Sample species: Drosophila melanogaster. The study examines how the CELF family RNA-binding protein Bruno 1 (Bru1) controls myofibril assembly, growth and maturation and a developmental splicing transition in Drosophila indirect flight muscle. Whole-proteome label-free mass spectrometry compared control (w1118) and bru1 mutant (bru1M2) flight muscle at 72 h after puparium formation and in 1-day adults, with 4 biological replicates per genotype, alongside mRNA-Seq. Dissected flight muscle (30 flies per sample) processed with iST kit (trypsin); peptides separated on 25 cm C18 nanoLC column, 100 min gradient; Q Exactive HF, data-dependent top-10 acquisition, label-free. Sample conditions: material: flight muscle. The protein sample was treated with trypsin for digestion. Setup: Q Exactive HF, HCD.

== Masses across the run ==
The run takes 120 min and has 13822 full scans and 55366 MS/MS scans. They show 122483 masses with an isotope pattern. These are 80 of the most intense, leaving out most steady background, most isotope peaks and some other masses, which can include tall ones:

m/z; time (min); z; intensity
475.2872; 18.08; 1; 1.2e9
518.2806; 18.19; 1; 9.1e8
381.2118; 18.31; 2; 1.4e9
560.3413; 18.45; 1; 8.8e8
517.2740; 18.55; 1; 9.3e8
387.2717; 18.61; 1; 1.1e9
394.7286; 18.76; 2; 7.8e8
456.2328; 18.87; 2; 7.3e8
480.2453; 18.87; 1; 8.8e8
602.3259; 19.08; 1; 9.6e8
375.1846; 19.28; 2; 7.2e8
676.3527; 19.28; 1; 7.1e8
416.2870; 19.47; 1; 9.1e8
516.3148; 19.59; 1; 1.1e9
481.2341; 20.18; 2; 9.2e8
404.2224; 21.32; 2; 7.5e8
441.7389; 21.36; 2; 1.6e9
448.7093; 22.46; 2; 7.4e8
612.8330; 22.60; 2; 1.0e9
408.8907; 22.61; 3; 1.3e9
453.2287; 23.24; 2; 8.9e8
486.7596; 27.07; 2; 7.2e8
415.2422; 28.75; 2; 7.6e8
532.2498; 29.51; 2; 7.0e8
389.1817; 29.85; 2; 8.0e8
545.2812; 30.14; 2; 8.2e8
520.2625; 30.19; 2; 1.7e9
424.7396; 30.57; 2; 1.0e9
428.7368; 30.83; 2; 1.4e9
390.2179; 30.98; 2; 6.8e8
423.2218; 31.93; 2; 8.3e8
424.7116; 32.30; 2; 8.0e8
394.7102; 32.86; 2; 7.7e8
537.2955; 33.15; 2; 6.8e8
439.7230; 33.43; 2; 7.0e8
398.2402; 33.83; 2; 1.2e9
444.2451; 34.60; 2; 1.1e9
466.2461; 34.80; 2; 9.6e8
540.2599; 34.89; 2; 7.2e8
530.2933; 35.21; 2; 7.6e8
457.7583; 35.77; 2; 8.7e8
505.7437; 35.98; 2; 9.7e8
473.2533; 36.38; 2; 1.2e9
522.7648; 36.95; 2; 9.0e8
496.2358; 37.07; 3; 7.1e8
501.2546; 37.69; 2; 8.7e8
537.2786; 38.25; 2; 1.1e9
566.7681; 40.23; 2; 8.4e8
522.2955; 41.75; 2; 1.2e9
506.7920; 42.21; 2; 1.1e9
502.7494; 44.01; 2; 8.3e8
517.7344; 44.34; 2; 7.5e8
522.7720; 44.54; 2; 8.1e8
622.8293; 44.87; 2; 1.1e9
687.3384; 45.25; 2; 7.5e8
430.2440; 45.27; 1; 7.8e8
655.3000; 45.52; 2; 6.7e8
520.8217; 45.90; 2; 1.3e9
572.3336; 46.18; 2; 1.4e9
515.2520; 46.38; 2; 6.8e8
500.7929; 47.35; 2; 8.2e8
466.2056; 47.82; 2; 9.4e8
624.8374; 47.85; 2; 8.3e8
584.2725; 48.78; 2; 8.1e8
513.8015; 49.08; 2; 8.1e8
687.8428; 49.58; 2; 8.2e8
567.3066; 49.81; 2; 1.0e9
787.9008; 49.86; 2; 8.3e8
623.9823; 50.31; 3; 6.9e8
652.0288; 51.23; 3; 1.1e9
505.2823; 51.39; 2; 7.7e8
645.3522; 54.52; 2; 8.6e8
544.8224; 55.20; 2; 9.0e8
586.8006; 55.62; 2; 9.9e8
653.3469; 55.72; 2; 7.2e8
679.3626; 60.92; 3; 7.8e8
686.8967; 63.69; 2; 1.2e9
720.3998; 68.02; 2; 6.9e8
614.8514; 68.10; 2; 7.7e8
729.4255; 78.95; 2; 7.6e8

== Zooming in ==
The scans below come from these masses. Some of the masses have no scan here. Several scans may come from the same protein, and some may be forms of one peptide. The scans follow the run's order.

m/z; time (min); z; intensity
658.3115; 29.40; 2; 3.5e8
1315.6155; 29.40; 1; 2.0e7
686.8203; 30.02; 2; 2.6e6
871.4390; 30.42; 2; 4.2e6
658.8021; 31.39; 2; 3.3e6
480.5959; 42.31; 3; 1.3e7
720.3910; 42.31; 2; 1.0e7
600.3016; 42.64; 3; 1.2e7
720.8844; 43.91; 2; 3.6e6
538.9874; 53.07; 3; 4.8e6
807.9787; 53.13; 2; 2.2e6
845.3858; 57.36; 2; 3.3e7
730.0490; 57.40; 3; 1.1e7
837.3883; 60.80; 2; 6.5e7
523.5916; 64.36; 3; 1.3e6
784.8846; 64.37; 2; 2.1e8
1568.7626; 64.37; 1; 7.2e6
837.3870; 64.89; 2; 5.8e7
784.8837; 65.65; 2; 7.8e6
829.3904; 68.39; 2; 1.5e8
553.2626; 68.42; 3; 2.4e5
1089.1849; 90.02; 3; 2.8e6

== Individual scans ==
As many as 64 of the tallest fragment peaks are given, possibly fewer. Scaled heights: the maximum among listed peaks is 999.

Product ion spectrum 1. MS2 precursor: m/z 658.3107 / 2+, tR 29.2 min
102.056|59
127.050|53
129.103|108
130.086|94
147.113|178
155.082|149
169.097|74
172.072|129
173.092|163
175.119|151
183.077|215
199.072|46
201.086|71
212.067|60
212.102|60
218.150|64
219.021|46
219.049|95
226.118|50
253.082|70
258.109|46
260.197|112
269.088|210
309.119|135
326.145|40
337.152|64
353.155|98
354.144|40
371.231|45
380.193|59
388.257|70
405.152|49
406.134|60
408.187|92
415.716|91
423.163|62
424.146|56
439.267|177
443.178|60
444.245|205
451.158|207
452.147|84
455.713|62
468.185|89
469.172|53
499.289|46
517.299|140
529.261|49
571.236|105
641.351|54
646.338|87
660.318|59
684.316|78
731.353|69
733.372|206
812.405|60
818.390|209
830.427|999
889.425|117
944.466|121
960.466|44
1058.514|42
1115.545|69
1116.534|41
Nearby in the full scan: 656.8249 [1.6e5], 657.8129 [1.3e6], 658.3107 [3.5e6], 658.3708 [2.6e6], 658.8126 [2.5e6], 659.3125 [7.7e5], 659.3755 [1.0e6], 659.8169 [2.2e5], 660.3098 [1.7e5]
Interpretation: EAGNNPSEEQLK
P(correct): 99%
Lower-ranked matches: none found
Peak labels:
mz,ion
147.113,y1
260.197,y2
388.257,y3
517.299,y4
646.338,y5
733.372,y6
830.427,y7
415.716,y7++
944.466,y8
1058.514,y9
1115.545,y10
201.086,b2
258.109,b3
129.103,y1-H2O
130.086,y1-NH3
371.231,y3-NH3
499.289,y4-H2O
812.405,y7-H2O
183.077,b2-H2O
354.144,b4-H2O
468.185,b5-H2O
469.172,b5-NH3
102.056,a1
173.092,a2
172.072,internal-GN
212.102,internal-NP
326.145,internal-NNP
443.178,internal-PSEE
571.236,internal-PSEEQ

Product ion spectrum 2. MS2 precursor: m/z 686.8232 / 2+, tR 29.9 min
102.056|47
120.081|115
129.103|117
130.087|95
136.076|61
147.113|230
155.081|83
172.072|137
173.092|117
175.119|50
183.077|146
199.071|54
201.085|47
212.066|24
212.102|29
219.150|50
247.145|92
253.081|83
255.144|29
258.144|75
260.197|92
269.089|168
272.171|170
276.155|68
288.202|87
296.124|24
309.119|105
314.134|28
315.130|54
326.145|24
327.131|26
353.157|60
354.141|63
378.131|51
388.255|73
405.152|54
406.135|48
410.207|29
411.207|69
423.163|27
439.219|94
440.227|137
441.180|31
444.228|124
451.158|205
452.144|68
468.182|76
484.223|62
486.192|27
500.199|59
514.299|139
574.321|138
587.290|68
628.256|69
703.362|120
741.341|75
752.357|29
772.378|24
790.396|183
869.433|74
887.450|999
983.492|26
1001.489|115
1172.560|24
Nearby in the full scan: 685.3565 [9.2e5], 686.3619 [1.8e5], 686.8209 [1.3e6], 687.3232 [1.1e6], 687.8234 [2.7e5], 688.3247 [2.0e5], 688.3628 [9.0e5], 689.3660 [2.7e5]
Compared with scan 1, this peptide measures about 57.03 Da heavier. Shared peaks include that scan's b2, y1, y2 and y3. Shifted by that mass, divided by the ion's charge: scan 1's y4 to 574.321, y5 to 703.362, y6 to 790.396, y7 to 887.450, y7++ to 444.228.
Interpretation: EAGNNPSEE(+57.02)QLK
P(correct): 70%
Lower-ranked matches: other, probability 30%
Peak labels:
mz,ion
147.113,y1
260.197,y2
388.255,y3
574.321,y4
703.362,y5
790.396,y6
887.450,y7
444.228,y7++
1001.489,y8
1172.560,y10
201.085,b2
486.192,b5
129.103,y1-H2O
130.087,y1-NH3
772.378,y6-H2O
869.433,y7-H2O
183.077,b2-H2O
354.141,b4-H2O
468.182,b5-H2O
102.056,a1
173.092,a2
172.072,internal-GN
212.102,internal-NP
296.124,internal-PSE-H2O
314.134,internal-PSE
315.130,internal-E(+57.02)Q
326.145,internal-NNP
500.199,internal-PSEE(+57.02)
628.256,internal-PSEE(+57.02)Q
741.341,internal-PSEE(+57.02)QL

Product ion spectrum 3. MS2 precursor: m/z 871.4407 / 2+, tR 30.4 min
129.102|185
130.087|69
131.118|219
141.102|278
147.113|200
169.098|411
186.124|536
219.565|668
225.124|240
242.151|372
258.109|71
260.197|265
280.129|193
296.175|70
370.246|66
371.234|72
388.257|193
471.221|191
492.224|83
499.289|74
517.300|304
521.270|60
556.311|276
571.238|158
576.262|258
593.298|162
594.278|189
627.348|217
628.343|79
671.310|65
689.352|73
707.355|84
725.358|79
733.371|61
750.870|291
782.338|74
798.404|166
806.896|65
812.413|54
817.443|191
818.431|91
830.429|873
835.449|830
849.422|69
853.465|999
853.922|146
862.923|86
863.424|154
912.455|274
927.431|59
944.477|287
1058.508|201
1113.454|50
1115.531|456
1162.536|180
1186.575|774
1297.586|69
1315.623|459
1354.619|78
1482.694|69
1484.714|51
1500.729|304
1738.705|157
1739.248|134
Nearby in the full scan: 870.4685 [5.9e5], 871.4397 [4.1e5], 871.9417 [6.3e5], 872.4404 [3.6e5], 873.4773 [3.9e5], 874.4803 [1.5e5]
Relative to scan 1, this peptide measures about 426.26 Da heavier. Shared peaks include scan 1's y2, y3, y4, y6, y7, y8, y9 and y10. Moved by the same mass: scan 1's b2 to 627.348 (b5 here).
Interpretation: LQK(+57.02)EAGNNPSEEQLK
P(correct): 75%
Lower-ranked matches: other, probability 25%
Peak labels:
mz,ion
147.113,y1
260.197,y2
388.257,y3
517.300,y4
733.371,y6
830.429,y7
944.477,y8
1058.508,y9
1115.531,y10
1186.575,y11
1315.623,y12
1500.729,y13
750.870,y13++
242.151,b2
556.311,b4
627.348,b5
798.404,b7
912.455,b8
1354.619,b12
1482.694,b13
129.102,y1-H2O
130.087,y1-NH3
370.246,y3-H2O
371.234,y3-NH3
499.289,y4-H2O
812.413,y7-H2O
225.124,b2-NH3
862.923,precursor-NH3++
258.109,internal-EQ
571.238,internal-PSEEQ
863.424,precursor-NH3++ iso1

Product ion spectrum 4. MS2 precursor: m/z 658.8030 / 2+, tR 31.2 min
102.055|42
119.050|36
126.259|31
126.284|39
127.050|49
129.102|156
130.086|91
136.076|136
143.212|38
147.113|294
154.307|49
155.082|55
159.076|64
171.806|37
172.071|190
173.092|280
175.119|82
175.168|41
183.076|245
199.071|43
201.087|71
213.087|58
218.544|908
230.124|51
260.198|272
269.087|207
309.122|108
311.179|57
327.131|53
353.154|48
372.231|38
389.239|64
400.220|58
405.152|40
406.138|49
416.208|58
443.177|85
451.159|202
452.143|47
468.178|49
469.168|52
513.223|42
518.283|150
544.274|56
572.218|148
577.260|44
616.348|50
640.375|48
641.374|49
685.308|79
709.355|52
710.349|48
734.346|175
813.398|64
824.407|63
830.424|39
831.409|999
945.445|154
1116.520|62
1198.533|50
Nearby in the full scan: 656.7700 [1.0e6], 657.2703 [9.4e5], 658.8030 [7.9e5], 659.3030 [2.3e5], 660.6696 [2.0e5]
Relative to scan 1, this peptide measures about 0.98 Da heavier. The peaks in common include scan 1's b2, y1 and y2. Shifted by that mass, divided by the ion's charge: that scan's y3 to 389.239, y4 to 518.283, y7 to 831.409, y7++ to 416.208, y8 to 945.445.
Interpretation: EAGNNPSEEQ(+0.98)LK
P(correct): 99%
Lower-ranked matches: none found
Peak labels:
mz,ion
147.113,y1
260.198,y2
389.239,y3
518.283,y4
831.409,y7
416.208,y7++
945.445,y8
1116.520,y10
201.087,b2
129.102,y1-H2O
130.086,y1-NH3
813.398,y7-H2O
183.076,b2-H2O
468.178,b5-H2O
469.168,b5-NH3
102.055,a1
173.092,a2
172.071,internal-GN
443.177,internal-PSEE
572.218,internal-PSEEQ(+0.98)
685.308,internal-PSEEQ(+0.98)L

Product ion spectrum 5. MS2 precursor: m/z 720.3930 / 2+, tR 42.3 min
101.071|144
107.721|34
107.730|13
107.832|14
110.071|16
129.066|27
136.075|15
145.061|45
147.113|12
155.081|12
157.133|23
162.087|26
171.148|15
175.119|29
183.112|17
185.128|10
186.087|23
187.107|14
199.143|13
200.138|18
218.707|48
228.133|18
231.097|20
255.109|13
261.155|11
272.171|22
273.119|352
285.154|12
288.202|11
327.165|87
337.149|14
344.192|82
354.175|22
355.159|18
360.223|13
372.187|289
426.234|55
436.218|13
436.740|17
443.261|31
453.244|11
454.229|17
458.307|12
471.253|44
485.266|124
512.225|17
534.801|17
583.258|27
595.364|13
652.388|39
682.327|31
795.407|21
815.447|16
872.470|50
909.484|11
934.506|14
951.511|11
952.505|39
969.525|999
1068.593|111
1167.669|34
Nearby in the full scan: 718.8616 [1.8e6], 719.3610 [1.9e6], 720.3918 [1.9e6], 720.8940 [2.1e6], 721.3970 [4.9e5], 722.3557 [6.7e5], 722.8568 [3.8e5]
Interpretation: SGQVVPGYGHAVLR
P(correct): 99%
Lower-ranked matches: none found
Peak labels:
mz,ion
175.119,y1
288.202,y2
458.307,y4
595.364,y5
652.388,y6
815.447,y7
872.470,y8
436.740,y8++
969.525,y9
485.266,y9++
1068.593,y10
534.801,y10++
1167.669,y11
145.061,b2
273.119,b3
372.187,b4
471.253,b5
952.505,y9-NH3
255.109,b3-H2O
354.175,b4-H2O
355.159,b4-NH3
453.244,b5-H2O
454.229,b5-NH3
344.192,a4
443.261,a5
155.081,internal-PG
171.148,internal-VV-CO
186.087,internal-GQ
199.143,internal-VV
200.138,internal-QV-CO
228.133,internal-QV
285.154,internal-GQV
512.225,internal-PGYGH
583.258,internal-PGYGHA
101.071,imm Q
110.071,imm H
136.075,imm Y

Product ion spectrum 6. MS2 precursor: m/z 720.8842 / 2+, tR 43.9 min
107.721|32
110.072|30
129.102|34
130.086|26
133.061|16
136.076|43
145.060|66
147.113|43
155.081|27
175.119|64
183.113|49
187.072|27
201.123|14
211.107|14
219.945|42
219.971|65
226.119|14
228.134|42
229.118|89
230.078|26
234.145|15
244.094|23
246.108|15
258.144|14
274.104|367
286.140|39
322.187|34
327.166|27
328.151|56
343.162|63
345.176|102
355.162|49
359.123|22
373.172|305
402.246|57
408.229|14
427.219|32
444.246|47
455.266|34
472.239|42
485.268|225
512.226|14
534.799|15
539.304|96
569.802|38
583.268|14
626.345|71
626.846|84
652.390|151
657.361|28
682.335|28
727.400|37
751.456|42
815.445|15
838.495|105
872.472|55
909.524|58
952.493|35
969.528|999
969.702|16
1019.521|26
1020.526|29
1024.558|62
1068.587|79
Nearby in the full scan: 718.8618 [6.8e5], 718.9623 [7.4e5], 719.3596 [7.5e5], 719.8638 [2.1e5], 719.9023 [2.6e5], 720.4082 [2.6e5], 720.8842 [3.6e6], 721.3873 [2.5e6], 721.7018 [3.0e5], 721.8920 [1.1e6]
Compared with scan 5, this peptide measures about 0.98 Da heavier. The peaks in common include scan 5's y1, y6, y7, y8, y9, y9++, y10 and y10++. Moved by the same mass: scan 5's b3 to 274.104, b4 to 373.172, b5 to 472.239.
Interpretation: SGQ(+0.98)VVPGYGHAVLR
P(correct): 99%
Lower-ranked matches: none found
Peak labels:
mz,ion
175.119,y1
652.390,y6
815.445,y7
408.229,y7++
872.472,y8
969.528,y9
485.268,y9++
1068.587,y10
534.799,y10++
145.060,b2
274.104,b3
373.172,b4
472.239,b5
952.493,y9-NH3
355.162,b4-H2O
246.108,a3
345.176,a4
444.246,a5
155.081,internal-PG
187.072,internal-GQ(+0.98)
201.123,internal-Q(+0.98)V-CO
229.118,internal-Q(+0.98)V
286.140,internal-GQ(+0.98)V
512.226,internal-PGYGH
110.072,imm H
136.076,imm Y

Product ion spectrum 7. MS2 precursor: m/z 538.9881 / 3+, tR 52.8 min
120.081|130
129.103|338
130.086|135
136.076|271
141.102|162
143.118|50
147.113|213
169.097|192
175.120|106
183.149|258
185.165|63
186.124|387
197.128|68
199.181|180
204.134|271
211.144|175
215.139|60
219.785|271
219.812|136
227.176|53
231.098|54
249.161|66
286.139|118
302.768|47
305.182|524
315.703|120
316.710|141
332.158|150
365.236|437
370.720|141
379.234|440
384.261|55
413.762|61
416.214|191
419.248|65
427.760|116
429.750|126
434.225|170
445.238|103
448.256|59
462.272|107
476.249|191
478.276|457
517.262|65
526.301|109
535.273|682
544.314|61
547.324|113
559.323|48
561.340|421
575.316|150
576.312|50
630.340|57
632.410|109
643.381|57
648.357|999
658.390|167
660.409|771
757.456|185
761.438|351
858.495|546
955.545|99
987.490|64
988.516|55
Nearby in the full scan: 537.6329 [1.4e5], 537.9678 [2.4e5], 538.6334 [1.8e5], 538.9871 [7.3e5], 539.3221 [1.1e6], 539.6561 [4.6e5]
Interpretation: IYK(+57.02)VVPPILTETGK
P(correct): 50%
Lower-ranked matches: (+57.02)-IYKVVPPILTETGK, probability 20%; other, probability 30%
The fragments leave the site open.
Peak labels (first sequence):
mz,ion
147.113,y1
204.134,y2
305.182,y3
434.225,y4
535.273,y5
648.357,y6
761.438,y7
858.495,y8
429.750,y8++
955.545,y9
478.276,y9++
462.272,b3
561.340,b4
660.409,b5
757.456,b6
379.234,b6++
427.760,b7++
129.103,y1-H2O
130.086,y1-NH3
186.124,y2-H2O
416.214,y4-H2O
517.262,y5-H2O
630.340,y6-H2O
544.314,b4-NH3
643.381,b5-NH3
370.720,b6-NH3++
419.248,b7-NH3++
249.161,a2
632.410,a5
183.149,internal-PI-CO
197.128,internal-VP
199.181,internal-IL-CO
211.144,internal-PI
215.139,internal-LT
227.176,internal-IL
231.098,internal-TE
384.261,internal-K(+57.02)VV
448.256,internal-YK(+57.02)V
547.324,internal-YK(+57.02)VV
136.076,imm Y

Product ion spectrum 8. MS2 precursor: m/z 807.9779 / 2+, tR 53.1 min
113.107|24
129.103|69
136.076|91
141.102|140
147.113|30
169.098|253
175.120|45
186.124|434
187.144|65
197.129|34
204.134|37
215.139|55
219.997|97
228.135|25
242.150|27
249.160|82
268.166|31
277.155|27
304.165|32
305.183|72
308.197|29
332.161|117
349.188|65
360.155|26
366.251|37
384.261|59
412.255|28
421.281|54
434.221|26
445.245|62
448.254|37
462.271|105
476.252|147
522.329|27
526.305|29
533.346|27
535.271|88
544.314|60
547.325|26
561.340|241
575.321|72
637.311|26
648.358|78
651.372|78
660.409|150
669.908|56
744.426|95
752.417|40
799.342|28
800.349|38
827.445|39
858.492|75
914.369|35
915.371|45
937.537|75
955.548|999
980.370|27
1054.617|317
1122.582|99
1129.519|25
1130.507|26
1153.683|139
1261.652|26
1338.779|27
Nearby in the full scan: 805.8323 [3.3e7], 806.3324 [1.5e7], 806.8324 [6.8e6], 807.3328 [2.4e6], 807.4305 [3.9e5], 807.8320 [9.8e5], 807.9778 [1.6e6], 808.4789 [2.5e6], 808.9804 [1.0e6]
Interpretation: IYK(+57.02)VVPPILTETGK
P(correct): 90%
Lower-ranked matches: none found
Peak labels:
mz,ion
147.113,y1
204.134,y2
305.183,y3
434.221,y4
535.271,y5
648.358,y6
858.492,y8
955.548,y9
1054.617,y10
1153.683,y11
669.908,y12++
277.155,b2
462.271,b3
561.340,b4
660.409,b5
129.103,y1-H2O
186.124,y2-H2O
937.537,y9-H2O
445.245,b3-NH3
544.314,b4-NH3
249.160,a2
533.346,a4
187.144,internal-LT-CO
197.129,internal-VP
215.139,internal-LT
308.197,internal-PPI
349.188,internal-YK(+57.02)
384.261,internal-K(+57.02)VV
421.281,internal-PPIL
448.254,internal-YK(+57.02)V
522.329,internal-PPILT
547.325,internal-YK(+57.02)VV
651.372,internal-PPILTE
136.076,imm Y

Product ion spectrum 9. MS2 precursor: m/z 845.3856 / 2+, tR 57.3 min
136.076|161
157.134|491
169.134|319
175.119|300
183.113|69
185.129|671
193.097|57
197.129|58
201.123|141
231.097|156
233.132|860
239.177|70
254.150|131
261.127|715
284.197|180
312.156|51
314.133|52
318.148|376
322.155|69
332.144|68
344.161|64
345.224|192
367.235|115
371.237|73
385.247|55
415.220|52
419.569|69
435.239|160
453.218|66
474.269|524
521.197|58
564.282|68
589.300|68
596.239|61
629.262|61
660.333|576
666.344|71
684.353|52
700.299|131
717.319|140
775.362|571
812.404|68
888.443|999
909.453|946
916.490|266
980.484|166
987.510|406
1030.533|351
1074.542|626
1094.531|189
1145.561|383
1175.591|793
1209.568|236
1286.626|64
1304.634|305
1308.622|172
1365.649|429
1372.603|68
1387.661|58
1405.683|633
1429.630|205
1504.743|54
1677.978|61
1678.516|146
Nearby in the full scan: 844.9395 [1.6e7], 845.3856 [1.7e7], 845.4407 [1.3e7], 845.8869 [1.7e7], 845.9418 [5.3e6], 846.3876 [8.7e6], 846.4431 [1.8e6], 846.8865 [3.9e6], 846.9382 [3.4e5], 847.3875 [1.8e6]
Interpretation: M(+15.99)LGYDNAPFTELM(+15.99)R
P(correct): 99%
Lower-ranked matches: none found
Peak labels:
mz,ion
175.119,y1
322.155,y2
435.239,y3
564.282,y4
812.404,y6
909.453,y7
980.484,y8
1094.531,y9
1209.568,y10
1429.630,y12
261.127,b2
318.148,b3
596.239,b5
371.237,y3-CH4SO
916.490,y8-CH4SO
1030.533,y9-CH4SO
1145.561,y10-CH4SO
1308.622,y11-CH4SO
1365.649,y12-CH4SO
197.129,b2-CH4SO
254.150,b3-CH4SO
717.319,b7-CH4SO
233.132,a2
136.076,imm Y

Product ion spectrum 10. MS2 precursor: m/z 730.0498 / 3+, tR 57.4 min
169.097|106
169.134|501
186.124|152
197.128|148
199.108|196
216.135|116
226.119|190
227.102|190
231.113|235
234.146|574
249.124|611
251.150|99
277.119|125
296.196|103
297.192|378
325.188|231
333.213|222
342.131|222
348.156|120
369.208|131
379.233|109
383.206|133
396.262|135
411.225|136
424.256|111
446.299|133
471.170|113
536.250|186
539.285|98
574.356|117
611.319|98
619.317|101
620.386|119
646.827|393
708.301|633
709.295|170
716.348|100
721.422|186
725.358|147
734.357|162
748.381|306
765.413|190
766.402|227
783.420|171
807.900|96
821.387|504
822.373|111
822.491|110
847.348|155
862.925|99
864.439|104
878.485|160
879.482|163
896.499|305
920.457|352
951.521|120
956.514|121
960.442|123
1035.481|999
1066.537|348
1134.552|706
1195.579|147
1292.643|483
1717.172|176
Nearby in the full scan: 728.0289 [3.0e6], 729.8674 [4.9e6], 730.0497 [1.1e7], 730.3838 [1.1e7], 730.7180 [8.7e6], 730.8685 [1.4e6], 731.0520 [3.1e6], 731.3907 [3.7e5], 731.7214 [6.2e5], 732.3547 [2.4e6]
Interpretation: EFALK(+57.02)HLPEDETFQLVSK
P(correct): 50%
Lower-ranked matches: EFALKH(+57.02)LPEDETFQLVSK, probability 20%; other, probability 30%
The fragments leave the site open.
Peak labels (first sequence):
mz,ion
234.146,y2
333.213,y3
446.299,y4
574.356,y5
721.422,y6
951.521,y8
1066.537,y9
1195.579,y10
1292.643,y11
646.827,y11++
864.439,y14++
956.514,y16++
277.119,b2
348.156,b3
783.420,b6
896.499,b7
619.317,b10++
734.357,b12++
807.900,b13++
216.135,y2-H2O
765.413,b6-H2O
766.402,b6-NH3
383.206,b6-H2O++
878.485,b7-H2O
879.482,b7-NH3
725.358,b12-H2O++
862.925,b14-H2O++
249.124,a2
199.108,internal-PE-CO
227.102,internal-PE
251.150,internal-HL
342.131,internal-PED
471.170,internal-PEDE

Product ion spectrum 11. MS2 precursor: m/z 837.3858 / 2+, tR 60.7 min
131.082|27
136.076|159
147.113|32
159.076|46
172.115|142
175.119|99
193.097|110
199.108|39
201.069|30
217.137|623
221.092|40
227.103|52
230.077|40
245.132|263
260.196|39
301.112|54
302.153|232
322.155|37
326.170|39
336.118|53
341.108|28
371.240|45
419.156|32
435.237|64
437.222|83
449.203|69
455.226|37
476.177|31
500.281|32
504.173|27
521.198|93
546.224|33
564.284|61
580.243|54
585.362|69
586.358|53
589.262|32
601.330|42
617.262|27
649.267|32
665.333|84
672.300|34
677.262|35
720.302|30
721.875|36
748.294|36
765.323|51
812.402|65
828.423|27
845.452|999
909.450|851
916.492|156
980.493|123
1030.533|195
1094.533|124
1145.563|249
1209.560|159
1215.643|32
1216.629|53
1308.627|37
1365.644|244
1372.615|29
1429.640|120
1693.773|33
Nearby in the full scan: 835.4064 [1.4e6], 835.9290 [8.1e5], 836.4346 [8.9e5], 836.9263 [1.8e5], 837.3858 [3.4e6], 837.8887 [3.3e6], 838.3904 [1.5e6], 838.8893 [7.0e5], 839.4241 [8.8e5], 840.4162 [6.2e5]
Relative to scan 9, the neutral mass is about 16.00 Da lighter. The peaks in common include scan 9's y3, y4, y6, y7, y8, y9, y10 and y12. Moved by the same mass: scan 9's b2 to 245.132, b3 to 302.153, b5 to 580.243.
Interpretation: MLGYDNAPFTELM(+15.99)R
P(correct): 99%
Lower-ranked matches: none found
Peak labels:
mz,ion
175.119,y1
322.155,y2
435.237,y3
564.284,y4
665.333,y5
812.402,y6
909.450,y7
455.226,y7++
980.493,y8
1094.533,y9
1209.560,y10
1372.615,y11
1429.640,y12
245.132,b2
302.153,b3
580.243,b5
765.323,b7
371.240,y3-CH4SO
500.281,y4-CH4SO
601.330,y5-CH4SO
845.452,y7-CH4SO
916.492,y8-CH4SO
1030.533,y9-CH4SO
1145.563,y10-CH4SO
1308.627,y11-CH4SO
1365.644,y12-CH4SO
677.262,b6-NH3
748.294,b7-NH3
217.137,a2
193.097,internal-GY-CO
221.092,internal-GY
230.077,internal-DN
301.112,internal-DNA
336.118,internal-GYD
449.203,internal-LGYD
136.076,imm Y

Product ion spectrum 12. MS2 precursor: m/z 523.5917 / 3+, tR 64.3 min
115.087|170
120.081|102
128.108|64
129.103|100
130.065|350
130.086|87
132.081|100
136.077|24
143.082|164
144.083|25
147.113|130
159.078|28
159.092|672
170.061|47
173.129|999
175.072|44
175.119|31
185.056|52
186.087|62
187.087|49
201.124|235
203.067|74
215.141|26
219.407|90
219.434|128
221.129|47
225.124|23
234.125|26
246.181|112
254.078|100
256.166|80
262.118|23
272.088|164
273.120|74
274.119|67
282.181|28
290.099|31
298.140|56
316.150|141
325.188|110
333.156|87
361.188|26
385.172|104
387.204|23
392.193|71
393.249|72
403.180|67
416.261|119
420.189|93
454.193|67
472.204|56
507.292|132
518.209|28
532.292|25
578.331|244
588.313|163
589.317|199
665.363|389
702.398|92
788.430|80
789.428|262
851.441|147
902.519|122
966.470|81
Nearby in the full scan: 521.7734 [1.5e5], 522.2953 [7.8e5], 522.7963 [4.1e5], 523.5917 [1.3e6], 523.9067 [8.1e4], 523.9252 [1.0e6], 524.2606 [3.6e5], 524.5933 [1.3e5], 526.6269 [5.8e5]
Interpretation: SIDSSLDWSANFVK
P(correct): 99%
Lower-ranked matches: none found
Peak labels:
mz,ion
147.113,y1
246.181,y2
393.249,y3
507.292,y4
578.331,y5
665.363,y6
851.441,y7
966.470,y8
201.124,b2
316.150,b3
403.180,b4
129.103,y1-H2O
130.086,y1-NH3
298.140,b3-H2O
385.172,b4-H2O
472.204,b5-H2O
173.129,a2
175.072,internal-SS
185.056,internal-DS-H2O
186.087,internal-AN
203.067,internal-DS
234.125,internal-NF-CO
262.118,internal-NF
272.088,internal-DSS-H2O
273.120,internal-SAN
274.119,internal-WS
290.099,internal-DSS
333.156,internal-ANF
361.188,internal-NFV
420.189,internal-SANF
120.081,imm F
159.092,imm W

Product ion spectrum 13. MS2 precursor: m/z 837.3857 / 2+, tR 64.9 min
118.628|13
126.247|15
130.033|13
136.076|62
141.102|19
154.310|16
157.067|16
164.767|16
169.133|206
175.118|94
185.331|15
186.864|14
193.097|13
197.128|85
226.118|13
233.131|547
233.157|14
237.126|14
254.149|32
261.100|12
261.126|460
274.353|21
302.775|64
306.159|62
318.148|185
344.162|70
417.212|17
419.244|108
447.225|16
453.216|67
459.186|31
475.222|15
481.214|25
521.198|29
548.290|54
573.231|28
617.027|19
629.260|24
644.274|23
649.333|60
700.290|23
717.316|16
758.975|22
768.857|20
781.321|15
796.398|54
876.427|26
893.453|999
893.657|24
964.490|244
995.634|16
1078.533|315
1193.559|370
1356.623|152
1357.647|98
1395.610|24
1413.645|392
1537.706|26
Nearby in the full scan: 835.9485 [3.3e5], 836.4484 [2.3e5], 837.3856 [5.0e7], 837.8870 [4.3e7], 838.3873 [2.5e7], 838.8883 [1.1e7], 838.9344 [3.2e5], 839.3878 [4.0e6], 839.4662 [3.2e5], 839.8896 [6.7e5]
Compared with scan 9, this peptide measures about 16.00 Da lighter. Shared peaks include that scan's b2, b3 and y1. Shifted by that mass: that scan's y2 to 306.159, y3 to 419.244, y4 to 548.290, y6 to 796.398, y7 to 893.453.
Interpretation: M(+15.99)LGYDNAPFTELMR
P(correct): 99%
Lower-ranked matches: none found
Peak labels:
mz,ion
175.118,y1
306.159,y2
419.244,y3
548.290,y4
649.333,y5
796.398,y6
893.453,y7
447.225,y7++
964.490,y8
1078.533,y9
1193.559,y10
1356.623,y11
1413.645,y12
261.126,b2
318.148,b3
481.214,b4
781.321,b7
876.427,y7-NH3
197.128,b2-CH4SO
254.149,b3-CH4SO
417.212,b4-CH4SO
717.316,b7-CH4SO
233.131,a2
453.216,a4
475.222,internal-PFTE
136.076,imm Y

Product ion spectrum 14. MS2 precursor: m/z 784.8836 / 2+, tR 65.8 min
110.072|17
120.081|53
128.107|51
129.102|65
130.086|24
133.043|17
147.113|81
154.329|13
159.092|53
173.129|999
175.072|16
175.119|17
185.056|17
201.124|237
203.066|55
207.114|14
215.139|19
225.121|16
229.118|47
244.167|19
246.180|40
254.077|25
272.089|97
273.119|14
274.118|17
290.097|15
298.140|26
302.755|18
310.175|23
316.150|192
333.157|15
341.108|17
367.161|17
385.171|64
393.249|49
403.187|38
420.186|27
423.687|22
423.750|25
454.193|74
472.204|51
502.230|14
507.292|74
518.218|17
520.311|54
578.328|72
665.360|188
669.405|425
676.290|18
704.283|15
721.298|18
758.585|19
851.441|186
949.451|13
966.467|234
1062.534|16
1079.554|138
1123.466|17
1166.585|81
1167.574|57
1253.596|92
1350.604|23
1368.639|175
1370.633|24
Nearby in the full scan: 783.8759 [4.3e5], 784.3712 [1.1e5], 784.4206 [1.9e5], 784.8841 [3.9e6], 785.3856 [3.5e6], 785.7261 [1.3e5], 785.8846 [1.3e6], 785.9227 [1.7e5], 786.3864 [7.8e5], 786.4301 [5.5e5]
Same neutral mass as scan 12, at another charge. Recurring here: scan 12's y1, y2, y3, y4, y5, y6, y7 and y8.
Interpretation: SIDSSLDWSANFVK
P(correct): 99%
Lower-ranked matches: none found
Peak labels:
mz,ion
147.113,y1
246.180,y2
393.249,y3
507.292,y4
578.328,y5
665.360,y6
851.441,y7
966.467,y8
1079.554,y9
1166.585,y10
1368.639,y12
201.124,b2
316.150,b3
403.187,b4
129.102,y1-H2O
130.086,y1-NH3
949.451,y8-NH3
1062.534,y9-NH3
298.140,b3-H2O
385.171,b4-H2O
472.204,b5-H2O
173.129,a2
175.072,internal-SS
185.056,internal-DS-H2O
203.066,internal-DS
229.118,internal-ID
272.089,internal-DSS-H2O
273.119,internal-SAN
274.118,internal-WS
290.097,internal-DSS
333.157,internal-ANF
420.186,internal-SANF
502.230,internal-SLDW
120.081,imm F
159.092,imm W

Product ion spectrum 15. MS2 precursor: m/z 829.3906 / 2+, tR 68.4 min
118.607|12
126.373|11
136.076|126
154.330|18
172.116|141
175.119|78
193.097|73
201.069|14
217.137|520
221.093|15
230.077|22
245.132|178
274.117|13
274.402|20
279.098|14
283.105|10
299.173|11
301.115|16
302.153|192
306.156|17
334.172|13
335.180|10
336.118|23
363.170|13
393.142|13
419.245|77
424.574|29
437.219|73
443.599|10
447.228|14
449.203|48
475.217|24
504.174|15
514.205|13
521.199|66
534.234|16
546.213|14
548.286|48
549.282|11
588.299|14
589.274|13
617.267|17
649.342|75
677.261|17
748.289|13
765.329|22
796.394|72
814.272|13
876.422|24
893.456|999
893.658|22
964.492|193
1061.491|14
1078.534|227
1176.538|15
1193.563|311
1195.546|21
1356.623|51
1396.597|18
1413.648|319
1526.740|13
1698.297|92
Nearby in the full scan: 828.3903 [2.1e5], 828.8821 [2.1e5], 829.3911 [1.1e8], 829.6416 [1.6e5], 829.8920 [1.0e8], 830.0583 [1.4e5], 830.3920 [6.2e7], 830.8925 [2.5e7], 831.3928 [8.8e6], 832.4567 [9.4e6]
Relative to scan 13, this peptide measures about 15.99 Da lighter. Shared peaks include scan 13's y6, y7, y7++, y8, y9, y10, y11 and y12. Shifted by that mass: scan 13's b2 to 245.132, b3 to 302.153, b7 to 765.329.
Interpretation: MLGYDNAPFTELMR
P(correct): 99%
Lower-ranked matches: none found
Peak labels:
mz,ion
175.119,y1
306.156,y2
419.245,y3
548.286,y4
649.342,y5
796.394,y6
893.456,y7
447.228,y7++
964.492,y8
1078.534,y9
1193.563,y10
1356.623,y11
1413.648,y12
1526.740,y13
245.132,b2
302.153,b3
765.329,b7
876.422,y7-NH3
1176.538,y10-NH3
677.261,b6-NH3
748.289,b7-NH3
217.137,a2
193.097,internal-GY-CO
221.093,internal-GY
230.077,internal-DN
279.098,internal-YD
301.115,internal-DNA
336.118,internal-GYD
393.142,internal-YDN
449.203,internal-LGYD
475.217,internal-PFTE
588.299,internal-PFTEL
136.076,imm Y

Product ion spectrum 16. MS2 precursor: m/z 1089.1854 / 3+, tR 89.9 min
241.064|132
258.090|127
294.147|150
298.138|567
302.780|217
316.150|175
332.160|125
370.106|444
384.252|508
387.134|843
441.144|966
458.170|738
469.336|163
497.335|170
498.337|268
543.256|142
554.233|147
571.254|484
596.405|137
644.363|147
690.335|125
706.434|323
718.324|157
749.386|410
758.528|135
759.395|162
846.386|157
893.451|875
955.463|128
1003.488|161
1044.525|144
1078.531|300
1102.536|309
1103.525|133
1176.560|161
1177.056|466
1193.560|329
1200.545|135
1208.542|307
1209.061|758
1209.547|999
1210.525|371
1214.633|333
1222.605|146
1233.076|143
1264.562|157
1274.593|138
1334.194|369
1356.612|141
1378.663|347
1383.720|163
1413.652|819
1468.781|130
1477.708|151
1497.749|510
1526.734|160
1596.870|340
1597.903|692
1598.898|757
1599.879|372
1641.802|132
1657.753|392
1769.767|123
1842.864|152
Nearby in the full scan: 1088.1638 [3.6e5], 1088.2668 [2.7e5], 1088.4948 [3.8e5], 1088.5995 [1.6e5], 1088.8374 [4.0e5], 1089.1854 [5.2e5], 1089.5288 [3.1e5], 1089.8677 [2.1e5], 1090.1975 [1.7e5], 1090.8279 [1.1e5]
Interpretation: SIDSSLDWSANFVK(+58.01)MLGYDNAPFTELMR
P(correct): 35%
Lower-ranked matches: other, probability 65%
Peak labels:
mz,ion
893.451,y7
1078.531,y9
1193.560,y10
1356.612,y11
1413.652,y12
1526.734,y13
1657.753,y14
1102.536,y18++
1274.593,y21++
316.150,b3
718.324,b7
955.463,b17++
298.138,b3-H2O

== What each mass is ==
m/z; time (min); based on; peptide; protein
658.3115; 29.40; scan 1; EAGNNPSEEQLK; Cs1
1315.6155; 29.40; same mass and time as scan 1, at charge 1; EAGNNPSEEQLK; Cs1
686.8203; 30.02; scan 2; EAGNNPSEE(+57.02)QLK (uncertain); Cs1, if the peptide is right
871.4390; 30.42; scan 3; LQK(+57.02)EAGNNPSEEQLK (uncertain); Cs1, if the peptide is right
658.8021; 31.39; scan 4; EAGNNPSEEQ(+0.98)LK; Cs1
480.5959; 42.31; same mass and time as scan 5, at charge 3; SGQVVPGYGHAVLR; Cs1
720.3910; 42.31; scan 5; SGQVVPGYGHAVLR; Cs1
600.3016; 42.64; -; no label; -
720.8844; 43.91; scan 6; SGQ(+0.98)VVPGYGHAVLR; Cs1
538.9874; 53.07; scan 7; IYK(+57.02)VVPPILTETGK (uncertain); Cs1, if the peptide is right
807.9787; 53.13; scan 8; IYK(+57.02)VVPPILTETGK; Cs1
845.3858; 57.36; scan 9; M(+15.99)LGYDNAPFTELM(+15.99)R; Cs1
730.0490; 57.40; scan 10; EFALK(+57.02)HLPEDETFQLVSK (uncertain); Cs1, if the peptide is right
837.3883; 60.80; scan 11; MLGYDNAPFTELM(+15.99)R; Cs1
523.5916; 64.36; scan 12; SIDSSLDWSANFVK; Cs1
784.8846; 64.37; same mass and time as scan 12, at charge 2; SIDSSLDWSANFVK; Cs1
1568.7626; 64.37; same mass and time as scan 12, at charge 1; SIDSSLDWSANFVK; Cs1
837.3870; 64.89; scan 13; M(+15.99)LGYDNAPFTELMR; Cs1
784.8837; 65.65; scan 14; SIDSSLDWSANFVK; Cs1
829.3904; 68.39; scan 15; MLGYDNAPFTELMR; Cs1
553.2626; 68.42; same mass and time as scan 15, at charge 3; MLGYDNAPFTELMR; Cs1
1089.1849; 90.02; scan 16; SIDSSLDWSANFVK(+58.01)MLGYDNAPFTELMR (only a guess); Cs1, if the peptide is right

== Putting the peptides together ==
- Scans 1, 4, 5, 6, 8, 9, 11, 12, 13, 14 and 15: 5 peptides of Probable citrate synthase, mitochondrial (Cs1, Q9W401). These scans cover residues 230-257, 319-330, 339-352 and 381-394 of its 464 residues. Scans 2, 3, 7, 10 and 16 may belong here too.